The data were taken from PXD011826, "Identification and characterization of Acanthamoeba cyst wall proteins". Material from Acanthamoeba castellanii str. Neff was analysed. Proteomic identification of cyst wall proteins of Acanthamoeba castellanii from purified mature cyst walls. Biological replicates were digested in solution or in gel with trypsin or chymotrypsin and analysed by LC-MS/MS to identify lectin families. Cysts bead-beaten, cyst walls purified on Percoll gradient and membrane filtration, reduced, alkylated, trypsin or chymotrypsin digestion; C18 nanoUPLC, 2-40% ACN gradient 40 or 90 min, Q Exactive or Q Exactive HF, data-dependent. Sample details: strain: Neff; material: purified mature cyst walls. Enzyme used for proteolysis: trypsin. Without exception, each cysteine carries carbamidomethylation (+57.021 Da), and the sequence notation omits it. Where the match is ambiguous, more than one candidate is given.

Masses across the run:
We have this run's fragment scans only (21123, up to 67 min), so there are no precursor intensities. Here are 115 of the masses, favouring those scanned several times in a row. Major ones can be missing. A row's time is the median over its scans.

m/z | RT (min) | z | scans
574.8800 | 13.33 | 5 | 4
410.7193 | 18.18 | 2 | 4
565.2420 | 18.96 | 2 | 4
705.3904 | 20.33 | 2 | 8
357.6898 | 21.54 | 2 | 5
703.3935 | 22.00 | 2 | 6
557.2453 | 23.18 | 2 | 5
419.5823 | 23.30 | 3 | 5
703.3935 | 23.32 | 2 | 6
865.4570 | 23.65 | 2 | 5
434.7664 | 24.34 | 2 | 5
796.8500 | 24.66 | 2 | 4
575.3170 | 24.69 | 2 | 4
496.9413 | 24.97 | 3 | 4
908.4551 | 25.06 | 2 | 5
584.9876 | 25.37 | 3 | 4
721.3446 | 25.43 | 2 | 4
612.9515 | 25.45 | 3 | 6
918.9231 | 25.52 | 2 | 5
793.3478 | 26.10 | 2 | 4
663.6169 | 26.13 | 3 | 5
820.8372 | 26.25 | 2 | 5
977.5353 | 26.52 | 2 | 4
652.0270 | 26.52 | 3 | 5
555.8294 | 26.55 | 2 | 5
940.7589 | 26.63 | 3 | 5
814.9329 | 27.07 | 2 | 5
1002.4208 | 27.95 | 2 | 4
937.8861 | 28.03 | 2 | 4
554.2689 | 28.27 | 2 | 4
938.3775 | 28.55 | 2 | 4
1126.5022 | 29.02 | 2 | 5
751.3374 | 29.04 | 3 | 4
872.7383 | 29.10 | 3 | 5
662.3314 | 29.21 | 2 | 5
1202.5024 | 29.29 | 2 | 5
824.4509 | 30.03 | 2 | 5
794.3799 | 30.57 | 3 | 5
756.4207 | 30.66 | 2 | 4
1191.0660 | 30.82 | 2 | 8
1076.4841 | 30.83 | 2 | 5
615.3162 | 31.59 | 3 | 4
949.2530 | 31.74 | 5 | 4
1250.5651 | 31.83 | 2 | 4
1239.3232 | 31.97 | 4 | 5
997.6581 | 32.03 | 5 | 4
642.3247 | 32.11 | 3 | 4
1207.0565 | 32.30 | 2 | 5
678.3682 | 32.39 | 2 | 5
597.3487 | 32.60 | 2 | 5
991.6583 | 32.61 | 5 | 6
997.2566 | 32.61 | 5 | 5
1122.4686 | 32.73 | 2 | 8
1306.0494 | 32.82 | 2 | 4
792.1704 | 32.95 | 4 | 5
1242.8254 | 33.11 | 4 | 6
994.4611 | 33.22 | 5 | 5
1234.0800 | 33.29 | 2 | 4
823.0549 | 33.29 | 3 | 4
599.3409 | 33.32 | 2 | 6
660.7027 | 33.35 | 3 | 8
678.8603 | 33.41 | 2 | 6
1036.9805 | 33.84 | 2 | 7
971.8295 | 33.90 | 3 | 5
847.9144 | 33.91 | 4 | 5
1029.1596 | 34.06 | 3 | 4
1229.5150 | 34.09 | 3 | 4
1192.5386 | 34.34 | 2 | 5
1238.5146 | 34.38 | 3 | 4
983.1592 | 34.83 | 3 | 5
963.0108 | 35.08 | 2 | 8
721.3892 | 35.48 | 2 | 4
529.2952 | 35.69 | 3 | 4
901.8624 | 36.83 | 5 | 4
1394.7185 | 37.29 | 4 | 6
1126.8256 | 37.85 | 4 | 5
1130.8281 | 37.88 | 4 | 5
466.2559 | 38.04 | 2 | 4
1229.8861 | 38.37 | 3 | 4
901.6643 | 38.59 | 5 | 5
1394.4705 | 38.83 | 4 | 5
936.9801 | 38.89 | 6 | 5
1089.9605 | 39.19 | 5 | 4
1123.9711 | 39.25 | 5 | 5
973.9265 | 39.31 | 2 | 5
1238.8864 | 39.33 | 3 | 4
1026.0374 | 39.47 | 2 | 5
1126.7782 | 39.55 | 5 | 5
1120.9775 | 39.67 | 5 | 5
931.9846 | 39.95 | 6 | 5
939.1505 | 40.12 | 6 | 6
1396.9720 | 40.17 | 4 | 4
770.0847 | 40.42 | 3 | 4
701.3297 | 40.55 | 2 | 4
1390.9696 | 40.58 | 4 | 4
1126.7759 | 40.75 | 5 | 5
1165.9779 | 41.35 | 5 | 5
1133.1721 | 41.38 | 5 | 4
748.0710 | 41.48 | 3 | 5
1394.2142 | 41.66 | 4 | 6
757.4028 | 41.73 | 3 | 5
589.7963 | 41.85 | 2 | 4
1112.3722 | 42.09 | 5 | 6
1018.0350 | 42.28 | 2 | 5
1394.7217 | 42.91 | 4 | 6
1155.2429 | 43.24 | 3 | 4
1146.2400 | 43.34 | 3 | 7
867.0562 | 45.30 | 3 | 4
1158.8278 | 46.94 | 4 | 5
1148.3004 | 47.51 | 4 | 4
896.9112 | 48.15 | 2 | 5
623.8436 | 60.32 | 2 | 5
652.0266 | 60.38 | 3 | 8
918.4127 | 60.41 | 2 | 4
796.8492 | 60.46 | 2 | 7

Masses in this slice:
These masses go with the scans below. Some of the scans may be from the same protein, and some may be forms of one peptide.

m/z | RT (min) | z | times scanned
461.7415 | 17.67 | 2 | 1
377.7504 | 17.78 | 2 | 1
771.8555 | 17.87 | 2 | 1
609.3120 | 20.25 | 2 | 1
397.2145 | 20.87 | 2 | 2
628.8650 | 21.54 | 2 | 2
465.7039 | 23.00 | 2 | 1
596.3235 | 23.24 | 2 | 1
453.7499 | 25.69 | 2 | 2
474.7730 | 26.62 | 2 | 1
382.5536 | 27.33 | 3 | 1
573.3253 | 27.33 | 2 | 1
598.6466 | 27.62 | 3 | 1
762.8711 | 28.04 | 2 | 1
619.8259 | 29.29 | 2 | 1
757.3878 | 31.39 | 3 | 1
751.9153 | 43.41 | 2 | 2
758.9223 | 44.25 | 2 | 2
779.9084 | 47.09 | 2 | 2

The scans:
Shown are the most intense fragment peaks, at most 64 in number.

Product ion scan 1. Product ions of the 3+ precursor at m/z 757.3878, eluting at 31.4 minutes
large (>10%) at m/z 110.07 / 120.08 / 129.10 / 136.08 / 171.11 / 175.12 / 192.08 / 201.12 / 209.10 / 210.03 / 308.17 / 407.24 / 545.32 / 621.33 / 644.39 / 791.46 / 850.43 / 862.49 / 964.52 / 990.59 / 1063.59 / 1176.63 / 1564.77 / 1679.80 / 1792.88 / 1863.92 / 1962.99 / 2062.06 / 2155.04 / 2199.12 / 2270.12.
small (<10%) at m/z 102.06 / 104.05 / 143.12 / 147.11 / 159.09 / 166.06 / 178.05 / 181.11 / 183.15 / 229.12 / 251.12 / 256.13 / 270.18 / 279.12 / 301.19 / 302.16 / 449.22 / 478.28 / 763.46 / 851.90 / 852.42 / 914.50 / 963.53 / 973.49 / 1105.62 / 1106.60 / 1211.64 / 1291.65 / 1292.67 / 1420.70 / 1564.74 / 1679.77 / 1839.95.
Possible identities:
1. AHVVALDGSEDADKAFVWALR (firm, 99%)
Protein: Cyst specific protein, putative (ACA1_050400, L8H3R6)
Peak annotations: y1 at 175.12, y4 at 545.32, y5 at 644.39, y6 at 791.46, y7 at 862.49, y8 at 990.59, y9 at 1105.62, y14 at 1564.77, y15 at 1679.80, y16 at 1792.88, y17 at 1863.92, y18 at 1962.99, y19 at 2062.06, y20 at 2199.12, b2 at 209.10, b3 at 308.17, b4 at 407.24, b5 at 478.28, y18-NH3²⁺ at 973.49, a2 at 181.11, int(VA-CO) at 143.12, int(VA) at 171.11, int(LD-CO) at 201.12, int(LD) at 229.12, int(VVA) at 270.18, E immonium at 102.06, H immonium at 110.07, F immonium at 120.08, W immonium at 159.09

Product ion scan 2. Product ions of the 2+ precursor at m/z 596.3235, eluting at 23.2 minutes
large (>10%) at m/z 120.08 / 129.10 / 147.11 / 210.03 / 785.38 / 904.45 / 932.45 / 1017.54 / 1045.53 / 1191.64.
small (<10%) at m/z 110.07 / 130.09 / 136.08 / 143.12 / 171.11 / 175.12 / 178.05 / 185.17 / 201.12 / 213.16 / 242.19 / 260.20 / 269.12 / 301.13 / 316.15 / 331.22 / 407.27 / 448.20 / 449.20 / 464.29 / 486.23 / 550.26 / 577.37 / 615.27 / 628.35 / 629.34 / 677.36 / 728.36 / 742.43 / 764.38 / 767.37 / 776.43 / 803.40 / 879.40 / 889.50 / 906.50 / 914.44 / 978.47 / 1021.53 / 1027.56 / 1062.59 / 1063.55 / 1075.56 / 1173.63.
Possible identities:
1. ERAEEIGFLK (firm, 99%)
Protein: Ribosomal S29 subunit (ACA1_064650, L8GYR9)
Peak annotations: y1 at 147.11, y2 at 260.20, y3 at 407.27, y4 at 464.29, y5 at 577.37, y8 at 906.50, y9 at 1062.59, b4 at 486.23, b5 at 615.27, b6 at 728.36, b7 at 785.38, b8 at 932.45, b9 at 1045.53, y1-H2O at 129.10, y1-NH3 at 130.09, y2-H2O at 242.19, b2-NH3 at 269.12, b7-H2O at 767.37, b8-H2O at 914.44, a8 at 904.45, a9 at 1017.54, p at 1191.64, F immonium at 120.08

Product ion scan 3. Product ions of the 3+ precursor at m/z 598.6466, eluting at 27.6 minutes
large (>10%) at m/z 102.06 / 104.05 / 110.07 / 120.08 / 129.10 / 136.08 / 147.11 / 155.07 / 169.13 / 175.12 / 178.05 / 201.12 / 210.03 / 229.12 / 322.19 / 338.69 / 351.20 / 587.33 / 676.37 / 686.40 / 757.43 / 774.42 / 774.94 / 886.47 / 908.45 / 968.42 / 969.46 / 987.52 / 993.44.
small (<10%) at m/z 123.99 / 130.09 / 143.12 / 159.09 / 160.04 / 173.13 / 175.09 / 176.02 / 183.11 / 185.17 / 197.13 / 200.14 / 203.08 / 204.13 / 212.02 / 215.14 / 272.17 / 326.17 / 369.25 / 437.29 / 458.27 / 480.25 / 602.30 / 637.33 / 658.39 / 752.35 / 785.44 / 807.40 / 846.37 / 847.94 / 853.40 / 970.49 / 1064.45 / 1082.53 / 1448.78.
Possible identities:
1. LRGPYVAETMPVEFGK (firm, 99%)
Protein: Glutathione Stransferase, C-terminal domain containing protein (ACA1_174170, L8HHR9)
Peak annotations: y1 at 147.11, y2 at 204.13, y3 at 351.20, y4 at 480.25, y6 at 676.37, y6²⁺ at 338.69, y7 at 807.40, y8 at 908.45, b5 at 587.33, b6 at 686.40, b7 at 757.43, b8 at 886.47, b9 at 987.52, y1-H2O at 129.10, y1-NH3 at 130.09, b9-NH3 at 970.49, int(PVE) at 326.17, E immonium at 102.06, M immonium at 104.05, F immonium at 120.08, Y immonium at 136.08

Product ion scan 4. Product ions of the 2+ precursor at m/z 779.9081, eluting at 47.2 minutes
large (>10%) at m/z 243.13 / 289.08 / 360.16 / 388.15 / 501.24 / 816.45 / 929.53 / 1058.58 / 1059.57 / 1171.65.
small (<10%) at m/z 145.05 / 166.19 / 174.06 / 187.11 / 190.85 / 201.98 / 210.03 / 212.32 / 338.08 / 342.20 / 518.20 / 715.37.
Possible identities:
1. [Acetyl]-MDVLELPFHFLR (firm, 99%)
Protein: DC2like protein (ACA1_295360, L8HM13)
Peak annotations: y6 at 816.45, y7 at 929.53, y8 at 1058.58, y9 at 1171.65, b1 at 174.06, b2 at 289.08, b3 at 388.15, b4 at 501.24, a3 at 360.16, int(LE) at 243.13, int(VLE) at 342.20

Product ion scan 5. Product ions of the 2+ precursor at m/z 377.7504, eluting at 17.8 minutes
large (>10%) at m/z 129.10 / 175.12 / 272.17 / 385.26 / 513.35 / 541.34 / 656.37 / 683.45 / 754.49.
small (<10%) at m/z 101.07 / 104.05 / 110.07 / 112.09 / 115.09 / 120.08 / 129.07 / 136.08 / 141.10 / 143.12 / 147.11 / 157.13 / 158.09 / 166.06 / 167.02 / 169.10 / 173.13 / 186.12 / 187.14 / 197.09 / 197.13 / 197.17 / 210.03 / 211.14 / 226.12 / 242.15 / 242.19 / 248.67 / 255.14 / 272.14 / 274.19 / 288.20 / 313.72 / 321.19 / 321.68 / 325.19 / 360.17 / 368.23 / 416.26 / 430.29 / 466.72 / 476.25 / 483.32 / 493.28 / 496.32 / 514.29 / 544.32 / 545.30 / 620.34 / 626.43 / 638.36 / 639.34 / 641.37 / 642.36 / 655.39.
Possible identities:
1. AGIKIPR (firm, 99%)
Protein: Ubiquitin-conjugating enzyme family protein (ACA1_152950, L8HI96)
Peak annotations: y1 at 175.12, y2 at 272.17, y3 at 385.26, y4 at 513.35, y5 at 626.43, y5²⁺ at 313.72, y6 at 683.45, b2 at 129.07, b3 at 242.15, b5 at 483.32, y1-NH3 at 158.09, y2-NH3 at 255.14, y3-NH3 at 368.23, y4-NH3 at 496.32, y4-NH3²⁺ at 248.67, a2 at 101.07, p at 754.49, int(IP) at 211.14, int(IK) at 242.19, R-NH3 immonium at 112.09

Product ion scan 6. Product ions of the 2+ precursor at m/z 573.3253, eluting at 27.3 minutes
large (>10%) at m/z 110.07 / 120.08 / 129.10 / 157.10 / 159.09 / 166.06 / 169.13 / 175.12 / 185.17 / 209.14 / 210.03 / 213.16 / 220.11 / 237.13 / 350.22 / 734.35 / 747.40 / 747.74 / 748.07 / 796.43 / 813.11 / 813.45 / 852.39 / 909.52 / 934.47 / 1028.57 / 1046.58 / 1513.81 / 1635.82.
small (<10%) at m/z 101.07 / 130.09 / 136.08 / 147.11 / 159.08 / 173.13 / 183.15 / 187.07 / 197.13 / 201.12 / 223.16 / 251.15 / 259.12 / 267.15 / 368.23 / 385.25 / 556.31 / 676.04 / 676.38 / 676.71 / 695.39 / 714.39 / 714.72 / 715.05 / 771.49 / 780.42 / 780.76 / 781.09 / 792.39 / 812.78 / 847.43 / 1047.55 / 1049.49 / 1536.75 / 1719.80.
Possible identities:
1. VHLTYFPLR (firm, 99%)
Protein: Glutathione Stransferase, C-terminal domain containing protein (ACA1_174170, L8HHR9)
Peak annotations: y1 at 175.12, y3 at 385.25, y5 at 695.39, y6 at 796.43, y7 at 909.52, y8 at 1046.58, b2 at 237.13, b3 at 350.22, y3-NH3 at 368.23, y8-H2O at 1028.57, a2 at 209.14, int(HL-CO) at 223.16, int(HL) at 251.15, H immonium at 110.07, F immonium at 120.08, Y immonium at 136.08

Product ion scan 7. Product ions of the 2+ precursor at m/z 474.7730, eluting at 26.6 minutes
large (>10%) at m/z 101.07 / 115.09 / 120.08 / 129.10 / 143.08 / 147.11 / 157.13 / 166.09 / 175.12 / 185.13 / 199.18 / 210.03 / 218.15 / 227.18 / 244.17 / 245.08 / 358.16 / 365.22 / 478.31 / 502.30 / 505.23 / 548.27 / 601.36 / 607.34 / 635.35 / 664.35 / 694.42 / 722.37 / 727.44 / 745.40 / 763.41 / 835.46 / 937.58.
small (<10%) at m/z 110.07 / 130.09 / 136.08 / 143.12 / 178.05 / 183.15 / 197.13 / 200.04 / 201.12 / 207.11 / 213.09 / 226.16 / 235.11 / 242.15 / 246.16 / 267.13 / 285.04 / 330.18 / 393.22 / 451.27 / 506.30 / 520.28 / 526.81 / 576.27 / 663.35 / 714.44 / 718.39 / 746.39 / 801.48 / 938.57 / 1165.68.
Possible identities:
1. IIDEIFAK (firm, 99%)
Protein: EF hand domain containing protein (ACA1_368690, L8GYX7)
Peak annotations: y1 at 147.11, y2 at 218.15, y3 at 365.22, y4 at 478.31, y5 at 607.34, y6 at 722.37, y7 at 835.46, b2 at 227.18, y1-H2O at 129.10, y1-NH3 at 130.09, y2-NH3 at 201.12, a2 at 199.18, int(IDE) at 358.16, int(DEIF) at 505.23, F immonium at 120.08

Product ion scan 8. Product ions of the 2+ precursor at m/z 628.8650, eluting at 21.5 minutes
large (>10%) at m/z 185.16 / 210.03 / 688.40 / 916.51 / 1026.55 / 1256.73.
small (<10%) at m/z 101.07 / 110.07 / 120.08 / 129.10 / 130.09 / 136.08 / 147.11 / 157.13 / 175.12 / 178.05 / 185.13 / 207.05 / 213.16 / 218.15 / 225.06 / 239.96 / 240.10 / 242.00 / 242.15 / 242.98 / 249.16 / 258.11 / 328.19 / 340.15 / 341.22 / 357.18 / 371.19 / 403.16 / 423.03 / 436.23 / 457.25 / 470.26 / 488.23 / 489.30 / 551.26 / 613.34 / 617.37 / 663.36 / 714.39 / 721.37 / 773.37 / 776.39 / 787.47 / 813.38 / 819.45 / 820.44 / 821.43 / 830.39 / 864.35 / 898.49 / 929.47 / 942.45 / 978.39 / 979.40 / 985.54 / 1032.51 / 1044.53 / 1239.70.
Possible identities:
1. VLQEVAQSAIAK (firm, 99%)
Protein: C8 sterol isomerase (ACA1_374200, L8GHW5)
Peak annotations: y1 at 147.11, y2 at 218.15, y5 at 489.30, y6 at 617.37, y7 at 688.40, y8 at 787.47, y9 at 916.51, b2 at 213.16, b3 at 341.22, b4 at 470.26, y1-H2O at 129.10, y1-NH3 at 130.09, y9-H2O at 898.49, y10-H2O at 1026.55, a2 at 185.16, p at 1256.73, int(QEV) at 357.18, int(LQE) at 371.19, Q immonium at 101.07
Another precursor seems to contribute: VLDVGCGVGGPAR (2+), giving y1 at 175.12, b3 at 328.19, y5 at 457.25, y7 at 613.34, y8 at 773.37, y9 at 830.39, y10 at 929.47

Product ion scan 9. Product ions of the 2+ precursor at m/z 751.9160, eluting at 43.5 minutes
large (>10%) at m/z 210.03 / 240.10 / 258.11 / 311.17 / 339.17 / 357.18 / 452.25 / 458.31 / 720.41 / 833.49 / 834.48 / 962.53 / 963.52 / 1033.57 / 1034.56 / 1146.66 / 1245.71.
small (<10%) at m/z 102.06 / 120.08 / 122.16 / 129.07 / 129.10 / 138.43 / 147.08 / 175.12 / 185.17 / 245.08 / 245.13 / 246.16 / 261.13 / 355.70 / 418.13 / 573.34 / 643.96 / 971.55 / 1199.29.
Possible identities:
1. EQVLAEIFDVIAR (firm, 99%)
Protein: Uncharacterized protein (ACA1_063280, L8GWH2)
Peak annotations: y1 at 175.12, y2 at 246.16, y4 at 458.31, y5 at 573.34, y6 at 720.41, y7 at 833.49, y8 at 962.53, y9 at 1033.57, y10 at 1146.66, b2 at 258.11, b3 at 357.18, b2-H2O at 240.10, b3-H2O at 339.17, b4-H2O at 452.25, a1 at 102.06, F immonium at 120.08

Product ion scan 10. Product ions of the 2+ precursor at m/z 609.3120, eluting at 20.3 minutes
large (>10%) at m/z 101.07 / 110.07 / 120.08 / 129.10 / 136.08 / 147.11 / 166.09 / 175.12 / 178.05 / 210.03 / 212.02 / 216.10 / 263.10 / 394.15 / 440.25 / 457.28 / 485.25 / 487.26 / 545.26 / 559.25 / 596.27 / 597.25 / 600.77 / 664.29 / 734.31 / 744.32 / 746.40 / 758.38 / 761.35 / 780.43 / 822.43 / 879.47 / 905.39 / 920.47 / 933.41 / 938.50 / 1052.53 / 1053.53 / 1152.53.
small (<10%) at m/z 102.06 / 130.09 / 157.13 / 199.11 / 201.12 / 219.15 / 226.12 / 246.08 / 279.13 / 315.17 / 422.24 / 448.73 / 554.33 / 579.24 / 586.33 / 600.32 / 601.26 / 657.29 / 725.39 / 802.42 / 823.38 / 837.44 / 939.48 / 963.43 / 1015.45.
Possible identities:
1. KLSQPPEGTNF (firm, 99%)
Protein: Ubiquitin-conjugating enzyme family protein (ACA1_152950, L8HI96)
Peak annotations: y1 at 166.09, y6 at 664.29, y7 at 761.35, b4 at 457.28, b5 at 554.33, b7 at 780.43, b8 at 837.44, b9 at 938.50, b10 at 1052.53, y2-NH3 at 263.10, y7-NH3 at 744.32, b4-NH3 at 440.25, b9-H2O at 920.47, int(PPEGTN) at 596.27, Q immonium at 101.07, E immonium at 102.06, F immonium at 120.08

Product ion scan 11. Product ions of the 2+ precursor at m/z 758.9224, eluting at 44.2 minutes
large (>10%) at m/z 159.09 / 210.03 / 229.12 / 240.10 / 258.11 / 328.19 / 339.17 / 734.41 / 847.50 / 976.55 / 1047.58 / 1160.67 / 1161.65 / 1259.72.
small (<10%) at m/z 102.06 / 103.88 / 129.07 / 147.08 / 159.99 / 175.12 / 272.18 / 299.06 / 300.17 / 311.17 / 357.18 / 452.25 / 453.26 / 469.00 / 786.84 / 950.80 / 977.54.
Possible identities: no peptide assigned

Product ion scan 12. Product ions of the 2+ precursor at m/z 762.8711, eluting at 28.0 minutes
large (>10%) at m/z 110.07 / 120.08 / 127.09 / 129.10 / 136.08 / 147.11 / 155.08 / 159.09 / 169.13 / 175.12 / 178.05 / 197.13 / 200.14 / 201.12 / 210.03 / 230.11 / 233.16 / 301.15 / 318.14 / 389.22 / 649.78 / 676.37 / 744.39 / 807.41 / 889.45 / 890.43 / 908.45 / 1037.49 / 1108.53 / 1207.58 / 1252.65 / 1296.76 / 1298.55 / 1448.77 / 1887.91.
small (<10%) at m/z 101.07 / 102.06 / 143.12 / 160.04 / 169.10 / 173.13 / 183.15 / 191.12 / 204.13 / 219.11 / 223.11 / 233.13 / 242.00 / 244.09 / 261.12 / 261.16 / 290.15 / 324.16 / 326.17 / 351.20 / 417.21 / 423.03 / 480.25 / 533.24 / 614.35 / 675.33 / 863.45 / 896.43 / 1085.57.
Relative to scan 3, the neutral mass is about 269.19 Da lighter. The peaks in common include that scan's y1, y2, y3, y4, y6, y7 and y8. Moved by the same mass: scan 3's b5 to 318.14 (b3 here), b6 to 417.21 (b4 here).
Possible identities:
1. GPYVAETMPVEFGK (firm, 99%)
Protein: Glutathione Stransferase, C-terminal domain containing protein (ACA1_174170, L8HHR9)
Peak annotations: y1 at 147.11, y2 at 204.13, y3 at 351.20, y4 at 480.25, y6 at 676.37, y7 at 807.41, y8 at 908.45, y9 at 1037.49, y10 at 1108.53, b2 at 155.08, b3 at 318.14, b4 at 417.21, y1-H2O at 129.10, a2 at 127.09, a3 at 290.15, a4 at 389.22, int(PVE) at 326.17, E immonium at 102.06, F immonium at 120.08, Y immonium at 136.08

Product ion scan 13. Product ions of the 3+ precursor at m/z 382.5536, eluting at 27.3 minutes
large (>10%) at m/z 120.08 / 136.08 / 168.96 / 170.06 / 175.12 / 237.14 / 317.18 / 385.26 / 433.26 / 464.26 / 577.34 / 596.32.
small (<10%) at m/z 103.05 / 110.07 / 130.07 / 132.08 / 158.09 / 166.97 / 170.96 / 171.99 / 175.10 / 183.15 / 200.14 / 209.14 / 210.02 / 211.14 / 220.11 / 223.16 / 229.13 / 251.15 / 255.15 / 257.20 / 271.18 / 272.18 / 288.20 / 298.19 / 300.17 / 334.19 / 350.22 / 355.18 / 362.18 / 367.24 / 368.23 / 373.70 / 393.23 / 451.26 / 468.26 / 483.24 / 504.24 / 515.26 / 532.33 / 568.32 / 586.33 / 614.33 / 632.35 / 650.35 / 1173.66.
The same neutral mass as scan 6, in a different charge state and at about the same time. Shared peaks include scan 6's b2, b3, y1 and y3.
Possible identities:
1. VHLTYFPLR (firm, 99%)
Protein: Glutathione Stransferase, C-terminal domain containing protein (ACA1_174170, L8HHR9)
Peak annotations: y1 at 175.12, y2 at 288.20, y3 at 385.26, y4 at 532.33, b2 at 237.14, b3 at 350.22, b4 at 451.26, b5 at 614.33, y1-NH3 at 158.09, y2-NH3 at 271.18, y3-H2O at 367.24, y3-NH3 at 368.23, b4-H2O at 433.26, b5-H2O at 596.32, a2 at 209.14, a5 at 586.33, int(PL-CO) at 183.15, int(PL) at 211.14, int(HL-CO) at 223.16, int(HL) at 251.15, int(HLTY) at 515.26, H immonium at 110.07, F immonium at 120.08, Y immonium at 136.08

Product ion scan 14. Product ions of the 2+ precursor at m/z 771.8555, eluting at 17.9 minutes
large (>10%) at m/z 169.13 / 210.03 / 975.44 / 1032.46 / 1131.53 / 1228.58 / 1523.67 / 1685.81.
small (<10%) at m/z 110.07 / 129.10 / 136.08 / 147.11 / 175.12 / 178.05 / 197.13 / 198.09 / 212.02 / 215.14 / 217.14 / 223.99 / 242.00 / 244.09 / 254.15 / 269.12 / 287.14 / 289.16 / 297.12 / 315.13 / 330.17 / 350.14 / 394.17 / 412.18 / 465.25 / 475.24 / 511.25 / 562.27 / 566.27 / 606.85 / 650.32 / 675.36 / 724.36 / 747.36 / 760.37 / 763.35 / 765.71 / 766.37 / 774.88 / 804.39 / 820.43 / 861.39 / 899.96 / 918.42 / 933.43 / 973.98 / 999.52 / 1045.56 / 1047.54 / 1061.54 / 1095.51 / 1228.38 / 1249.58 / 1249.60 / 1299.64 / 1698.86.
Possible identities:
1. EGGAPVGGGGGGQSWGGR (firm, 99%)
Protein: Znfinger in Ran binding protein and others domain containing protein (ACA1_142110, L8HBD8)
Peak annotations: y1 at 175.12, y3 at 289.16, y4 at 475.24, y5 at 562.27, y7 at 747.36, y8 at 804.39, y9 at 861.39, y10 at 918.42, y11 at 975.44, y12 at 1032.46, y13 at 1131.53, y13²⁺ at 566.27, y14 at 1228.58, y15 at 1299.64, y15²⁺ at 650.32, b3 at 244.09, b4 at 315.13, b5 at 412.18, b6 at 511.25, b4-H2O at 297.12, b5-H2O at 394.17, a4 at 287.14, p-NH3²⁺ at 763.35, int(PV-CO) at 169.13, int(PV) at 197.13, int(PVG) at 254.15

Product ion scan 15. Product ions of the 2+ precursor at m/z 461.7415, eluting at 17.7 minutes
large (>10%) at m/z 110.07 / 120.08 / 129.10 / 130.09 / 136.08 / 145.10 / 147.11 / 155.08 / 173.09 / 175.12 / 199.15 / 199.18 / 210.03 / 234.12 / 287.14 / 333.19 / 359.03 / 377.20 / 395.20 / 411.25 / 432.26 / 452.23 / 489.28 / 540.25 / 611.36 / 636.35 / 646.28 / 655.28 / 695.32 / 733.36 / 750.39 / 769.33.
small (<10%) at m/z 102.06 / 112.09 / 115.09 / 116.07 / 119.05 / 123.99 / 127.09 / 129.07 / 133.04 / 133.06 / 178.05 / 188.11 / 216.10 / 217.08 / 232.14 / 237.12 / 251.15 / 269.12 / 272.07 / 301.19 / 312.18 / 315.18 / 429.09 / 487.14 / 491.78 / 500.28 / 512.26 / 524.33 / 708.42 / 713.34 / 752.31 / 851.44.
Possible identities:
1. ATNFGVGTR (firm, 99%)
Protein: Choice-of-anchor A domain-containing protein (ACA1_261090, L8GHN9)
Peak annotations: y1 at 175.12, y3 at 333.19, y4 at 432.26, y5 at 489.28, y6 at 636.35, y7 at 750.39, y8 at 851.44, b2 at 173.09, b3 at 287.14, y3-H2O at 315.18, y7-NH3 at 733.36, b2-H2O at 155.08, b3-H2O at 269.12, a2 at 145.10, R-NH3 immonium at 112.09, F immonium at 120.08

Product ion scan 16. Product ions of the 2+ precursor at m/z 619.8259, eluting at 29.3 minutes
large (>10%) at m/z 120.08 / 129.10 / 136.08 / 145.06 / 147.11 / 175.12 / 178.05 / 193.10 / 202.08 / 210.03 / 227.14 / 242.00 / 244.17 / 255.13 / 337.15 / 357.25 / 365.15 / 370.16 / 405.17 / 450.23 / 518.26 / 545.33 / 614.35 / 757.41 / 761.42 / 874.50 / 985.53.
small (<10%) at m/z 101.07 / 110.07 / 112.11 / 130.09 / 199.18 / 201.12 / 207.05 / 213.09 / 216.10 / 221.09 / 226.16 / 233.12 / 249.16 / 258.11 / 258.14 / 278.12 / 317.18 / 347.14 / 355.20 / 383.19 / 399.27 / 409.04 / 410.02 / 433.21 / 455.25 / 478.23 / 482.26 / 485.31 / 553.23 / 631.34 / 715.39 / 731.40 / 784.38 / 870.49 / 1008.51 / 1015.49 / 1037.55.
Possible identities:
1. SGGYLFEQLPK (firm, 99%)
Protein: Glutathione Stransferase, C-terminal domain containing protein (ACA1_174170, L8HHR9)
Peak annotations: y1 at 147.11, y2 at 244.17, y3 at 357.25, y4 at 485.31, y5 at 614.35, y6 at 761.42, y7 at 874.50, b2 at 145.06, b3 at 202.08, b4 at 365.15, b5 at 478.23, y1-H2O at 129.10, y1-NH3 at 130.09, y2-H2O at 226.16, y2-NH3 at 227.14, b4-H2O at 347.14, a4 at 337.15, a5 at 450.23, int(GY-CO) at 193.10, int(GY) at 221.09, int(EQ) at 258.11, int(GGY) at 278.12, int(FEQ) at 405.17, int(LFEQ) at 518.26, Q immonium at 101.07, F immonium at 120.08, Y immonium at 136.08

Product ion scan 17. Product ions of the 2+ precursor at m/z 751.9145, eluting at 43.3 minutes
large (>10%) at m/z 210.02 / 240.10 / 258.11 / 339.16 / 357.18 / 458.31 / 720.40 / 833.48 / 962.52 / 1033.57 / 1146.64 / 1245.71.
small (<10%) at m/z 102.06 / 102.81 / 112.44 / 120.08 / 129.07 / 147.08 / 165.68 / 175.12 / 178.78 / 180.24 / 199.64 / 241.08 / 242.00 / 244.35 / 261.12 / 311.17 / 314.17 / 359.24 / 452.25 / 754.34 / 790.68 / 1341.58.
Same precursor as scan 9 and at about the same time. Recurring here: scan 9's b3, y1, y4, y6, y7, y8, y9 and y10.
Possible identities:
1. EQVLAEIFDVIAR (firm, 99%)
Protein: Uncharacterized protein (ACA1_063280, L8GWH2)
Peak annotations: y1 at 175.12, y3 at 359.24, y4 at 458.31, y6 at 720.40, y7 at 833.48, y8 at 962.52, y9 at 1033.57, y10 at 1146.64, y11 at 1245.71, b2 at 258.11, b3 at 357.18, b2-H2O at 240.10, b2-NH3 at 241.08, b3-H2O at 339.16, b4-H2O at 452.25, a1 at 102.06, int(LAE) at 314.17, F immonium at 120.08

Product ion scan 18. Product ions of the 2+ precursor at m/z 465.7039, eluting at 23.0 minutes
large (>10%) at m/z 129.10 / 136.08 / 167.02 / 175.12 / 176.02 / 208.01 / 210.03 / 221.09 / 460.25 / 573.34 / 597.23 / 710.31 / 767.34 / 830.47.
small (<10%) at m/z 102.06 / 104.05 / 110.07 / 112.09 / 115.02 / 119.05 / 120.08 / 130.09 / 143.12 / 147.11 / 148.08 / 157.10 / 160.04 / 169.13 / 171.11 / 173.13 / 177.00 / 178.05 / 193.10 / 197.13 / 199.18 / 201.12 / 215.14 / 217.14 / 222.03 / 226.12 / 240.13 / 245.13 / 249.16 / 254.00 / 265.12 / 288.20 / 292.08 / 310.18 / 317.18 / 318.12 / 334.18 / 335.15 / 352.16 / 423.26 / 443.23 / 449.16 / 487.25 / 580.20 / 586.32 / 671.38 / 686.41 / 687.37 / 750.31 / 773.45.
Possible identities:
1. YGLMMCR (firm, 99%)
Protein: Ribosomal S29 subunit (ACA1_064650, L8GYR9)
Peak annotations: y1 at 175.12, y2 at 335.15, y4 at 597.23, y5 at 710.31, y6 at 767.34, b2 at 221.09, b3 at 334.18, y2-NH3 at 318.12, y3-NH3 at 449.16, y4-NH3 at 580.20, y6-NH3 at 750.31, a2 at 193.10, int(GL-CO) at 143.12, int(GL) at 171.11, int(LM-CO) at 217.14, int(LM) at 245.13, int(MC) at 292.08, M immonium at 104.05, R-NH3 immonium at 112.09, Y immonium at 136.08

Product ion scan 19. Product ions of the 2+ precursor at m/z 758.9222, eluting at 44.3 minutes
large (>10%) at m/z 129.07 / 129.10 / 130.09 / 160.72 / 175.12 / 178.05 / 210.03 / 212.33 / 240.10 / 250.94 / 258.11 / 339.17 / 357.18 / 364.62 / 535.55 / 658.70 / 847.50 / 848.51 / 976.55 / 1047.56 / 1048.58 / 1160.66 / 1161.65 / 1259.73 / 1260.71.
Possible identities: unassigned

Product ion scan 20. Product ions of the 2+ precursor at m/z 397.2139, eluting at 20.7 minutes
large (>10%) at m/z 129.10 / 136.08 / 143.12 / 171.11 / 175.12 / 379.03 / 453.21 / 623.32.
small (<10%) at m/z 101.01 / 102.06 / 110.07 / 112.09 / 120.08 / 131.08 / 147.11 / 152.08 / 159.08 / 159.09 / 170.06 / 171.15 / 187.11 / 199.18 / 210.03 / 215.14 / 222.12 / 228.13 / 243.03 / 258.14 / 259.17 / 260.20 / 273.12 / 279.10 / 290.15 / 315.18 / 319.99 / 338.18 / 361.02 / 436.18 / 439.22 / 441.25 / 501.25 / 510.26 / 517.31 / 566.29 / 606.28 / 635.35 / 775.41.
Possible identities:
1. GLGLYDR (firm, 99%)
Protein: Cyst specific protein, putative (ACA1_050400, L8H3R6)
Peak annotations: y1 at 175.12, y2 at 290.15, y3 at 453.21, y4 at 566.29, y5 at 623.32, b2 at 171.11, b3 at 228.13, y2-NH3 at 273.12, y3-NH3 at 436.18, y5-NH3 at 606.28, a2 at 143.12, int(YD) at 279.10, R-NH3 immonium at 112.09, Y immonium at 136.08

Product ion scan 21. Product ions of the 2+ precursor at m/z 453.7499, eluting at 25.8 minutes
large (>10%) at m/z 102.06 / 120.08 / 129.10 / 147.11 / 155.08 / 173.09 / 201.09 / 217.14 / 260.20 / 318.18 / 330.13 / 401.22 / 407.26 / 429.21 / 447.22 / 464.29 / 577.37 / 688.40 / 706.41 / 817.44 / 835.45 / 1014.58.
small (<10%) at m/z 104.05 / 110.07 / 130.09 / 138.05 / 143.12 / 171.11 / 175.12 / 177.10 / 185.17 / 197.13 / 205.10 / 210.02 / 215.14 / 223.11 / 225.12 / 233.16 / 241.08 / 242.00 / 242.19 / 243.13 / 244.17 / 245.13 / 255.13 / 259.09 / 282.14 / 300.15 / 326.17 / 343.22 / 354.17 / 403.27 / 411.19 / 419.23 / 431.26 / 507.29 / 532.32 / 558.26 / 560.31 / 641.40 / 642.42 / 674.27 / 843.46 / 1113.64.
Against scan 2, this peptide measures about 285.15 Da lighter. The peaks in common include that scan's y1, y2, y3, y4 and y5. Moved by the same mass: scan 2's b4 to 201.09 (b2 here), b5 to 330.13 (b3 here).
Possible identities:
1. AEEIGFLK (firm, 99%)
Protein: Ribosomal S29 subunit (ACA1_064650, L8GYR9)
Peak annotations: y1 at 147.11, y2 at 260.20, y3 at 407.26, y4 at 464.29, y5 at 577.37, y6 at 706.41, y7 at 835.45, b2 at 201.09, b3 at 330.13, y1-H2O at 129.10, y1-NH3 at 130.09, y2-H2O at 242.19, y6-H2O at 688.40, y7-H2O at 817.44, a2 at 173.09, int(IG-CO) at 143.12, int(IG) at 171.11, int(GF-CO) at 177.10, int(GF) at 205.10, int(EI-CO) at 215.14, int(EI-H2O) at 225.12, int(EE-H2O) at 241.08, int(EI) at 243.13, int(EE) at 259.09, int(EIG-H2O) at 282.14, int(EIG) at 300.15, int(IGF) at 318.18, int(IGFL) at 431.26, int(EIGF) at 447.22, E immonium at 102.06, F immonium at 120.08

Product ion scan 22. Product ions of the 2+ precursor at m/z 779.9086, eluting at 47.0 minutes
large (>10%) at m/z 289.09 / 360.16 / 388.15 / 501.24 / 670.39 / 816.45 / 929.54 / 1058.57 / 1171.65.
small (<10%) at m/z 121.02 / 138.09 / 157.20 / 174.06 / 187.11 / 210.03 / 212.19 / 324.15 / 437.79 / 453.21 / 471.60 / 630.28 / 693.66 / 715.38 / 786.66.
Same precursor as scan 4 and at about the same time. Recurring here: that scan's b1, b2, b3, b4, y6, y7, y8 and y9.
Possible identities:
1. [Acetyl]-MDVLELPFHFLR (firm, 99%)
Protein: DC2like protein (ACA1_295360, L8HM13)
Peak annotations: y6 at 816.45, y7 at 929.54, y8 at 1058.57, y9 at 1171.65, b1 at 174.06, b2 at 289.09, b3 at 388.15, b4 at 501.24, b5 at 630.28, a3 at 360.16

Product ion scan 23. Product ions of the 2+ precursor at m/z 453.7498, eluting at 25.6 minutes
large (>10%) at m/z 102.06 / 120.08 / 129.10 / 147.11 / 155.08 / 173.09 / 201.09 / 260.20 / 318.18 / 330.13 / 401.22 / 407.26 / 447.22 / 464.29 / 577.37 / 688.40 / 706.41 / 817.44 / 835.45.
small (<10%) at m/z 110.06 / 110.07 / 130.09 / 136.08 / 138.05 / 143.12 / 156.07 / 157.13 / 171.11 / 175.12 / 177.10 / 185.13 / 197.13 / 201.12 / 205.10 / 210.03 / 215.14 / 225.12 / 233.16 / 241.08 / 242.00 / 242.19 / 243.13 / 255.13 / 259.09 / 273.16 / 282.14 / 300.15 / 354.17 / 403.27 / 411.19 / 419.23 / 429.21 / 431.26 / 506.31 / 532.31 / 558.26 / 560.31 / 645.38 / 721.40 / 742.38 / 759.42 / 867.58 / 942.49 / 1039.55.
Same precursor as scan 21 and at about the same time. Recurring here: that scan's b3, y1, y2, y3, y4, y5, y6 and y7.
Possible identities:
1. AEEIGFLK (firm, 99%)
Protein: Ribosomal S29 subunit (ACA1_064650, L8GYR9)
Peak annotations: y1 at 147.11, y2 at 260.20, y3 at 407.26, y4 at 464.29, y5 at 577.37, y6 at 706.41, y7 at 835.45, b2 at 201.09, b3 at 330.13, y1-H2O at 129.10, y1-NH3 at 130.09, y2-H2O at 242.19, y6-H2O at 688.40, y7-H2O at 817.44, b7-H2O at 742.38, a2 at 173.09, int(IG-CO) at 143.12, int(IG) at 171.11, int(GF-CO) at 177.10, int(GF) at 205.10, int(EI-CO) at 215.14, int(EI-H2O) at 225.12, int(EE-H2O) at 241.08, int(EI) at 243.13, int(EE) at 259.09, int(EIG-H2O) at 282.14, int(EIG) at 300.15, int(IGF) at 318.18, int(IGFL) at 431.26, int(EIGF) at 447.22, E immonium at 102.06, F immonium at 120.08

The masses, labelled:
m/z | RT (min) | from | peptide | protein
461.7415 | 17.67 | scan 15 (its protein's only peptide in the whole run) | ATNFGVGTR | Choice-of-anchor A domain-containing protein (L8GHN9) (rests on one peptide)
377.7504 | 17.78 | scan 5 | AGIKIPR | Ubiquitin-conjugating enzyme family protein (L8HI96)
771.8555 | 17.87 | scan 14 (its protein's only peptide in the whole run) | EGGAPVGGGGGGQSWGGR | Znfinger in Ran binding protein and others domain containing protein (L8HBD8) (rests on one peptide)
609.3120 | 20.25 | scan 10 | KLSQPPEGTNF | Ubiquitin-conjugating enzyme family protein (L8HI96)
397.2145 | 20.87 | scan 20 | GLGLYDR | Cyst specific protein, putative (L8H3R6)
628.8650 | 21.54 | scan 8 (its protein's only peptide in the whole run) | VLQEVAQSAIAK | C8 sterol isomerase (L8GHW5) (rests on one peptide)
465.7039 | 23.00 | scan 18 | YGLMMCR | Ribosomal S29 subunit (L8GYR9)
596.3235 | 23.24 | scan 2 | ERAEEIGFLK | Ribosomal S29 subunit (L8GYR9)
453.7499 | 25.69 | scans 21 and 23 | AEEIGFLK | Ribosomal S29 subunit (L8GYR9)
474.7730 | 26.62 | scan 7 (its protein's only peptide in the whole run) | IIDEIFAK | EF hand domain containing protein (L8GYX7) (rests on one peptide)
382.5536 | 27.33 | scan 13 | VHLTYFPLR | Glutathione Stransferase, C-terminal domain containing protein (L8HHR9)
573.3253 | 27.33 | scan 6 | VHLTYFPLR | Glutathione Stransferase, C-terminal domain containing protein (L8HHR9)
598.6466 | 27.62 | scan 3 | LRGPYVAETMPVEFGK | Glutathione Stransferase, C-terminal domain containing protein (L8HHR9)
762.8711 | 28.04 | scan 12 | GPYVAETMPVEFGK | Glutathione Stransferase, C-terminal domain containing protein (L8HHR9)
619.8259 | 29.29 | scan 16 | SGGYLFEQLPK | Glutathione Stransferase, C-terminal domain containing protein (L8HHR9)
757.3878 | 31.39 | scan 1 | AHVVALDGSEDADKAFVWALR | Cyst specific protein, putative (L8H3R6)
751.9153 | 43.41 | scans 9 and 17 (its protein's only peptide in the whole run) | EQVLAEIFDVIAR | Uncharacterized protein (L8GWH2) (rests on one peptide)
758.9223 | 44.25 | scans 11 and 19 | unknown | -
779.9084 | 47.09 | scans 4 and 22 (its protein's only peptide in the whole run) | [Acetyl]-MDVLELPFHFLR | DC2like protein (L8HM13) (rests on one peptide)

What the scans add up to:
- Scans 1 and 20: 2 peptides of Cyst specific protein, putative (ACA1_050400, L8H3R6). These scans cover residues 12-32 and 131-137 of its 162 residues.
- Scans 2, 18, 21 and 23: 3 peptides of Ribosomal S29 subunit (ACA1_064650, L8GYR9). These scans cover residues 34-40 and 45-54 of its 104 residues.
- Scans 3, 6, 12, 13 and 16: 4 peptides of Glutathione Stransferase, C-terminal domain containing protein (ACA1_174170, L8HHR9). These scans cover residues 7-15, 48-58 and 124-139 of its 228 residues.
- Scans 5 and 10: 2 peptides of Ubiquitin-conjugating enzyme family protein (ACA1_152950, L8HI96). These scans cover residues 4-10 and 132-142 of its 142 residues.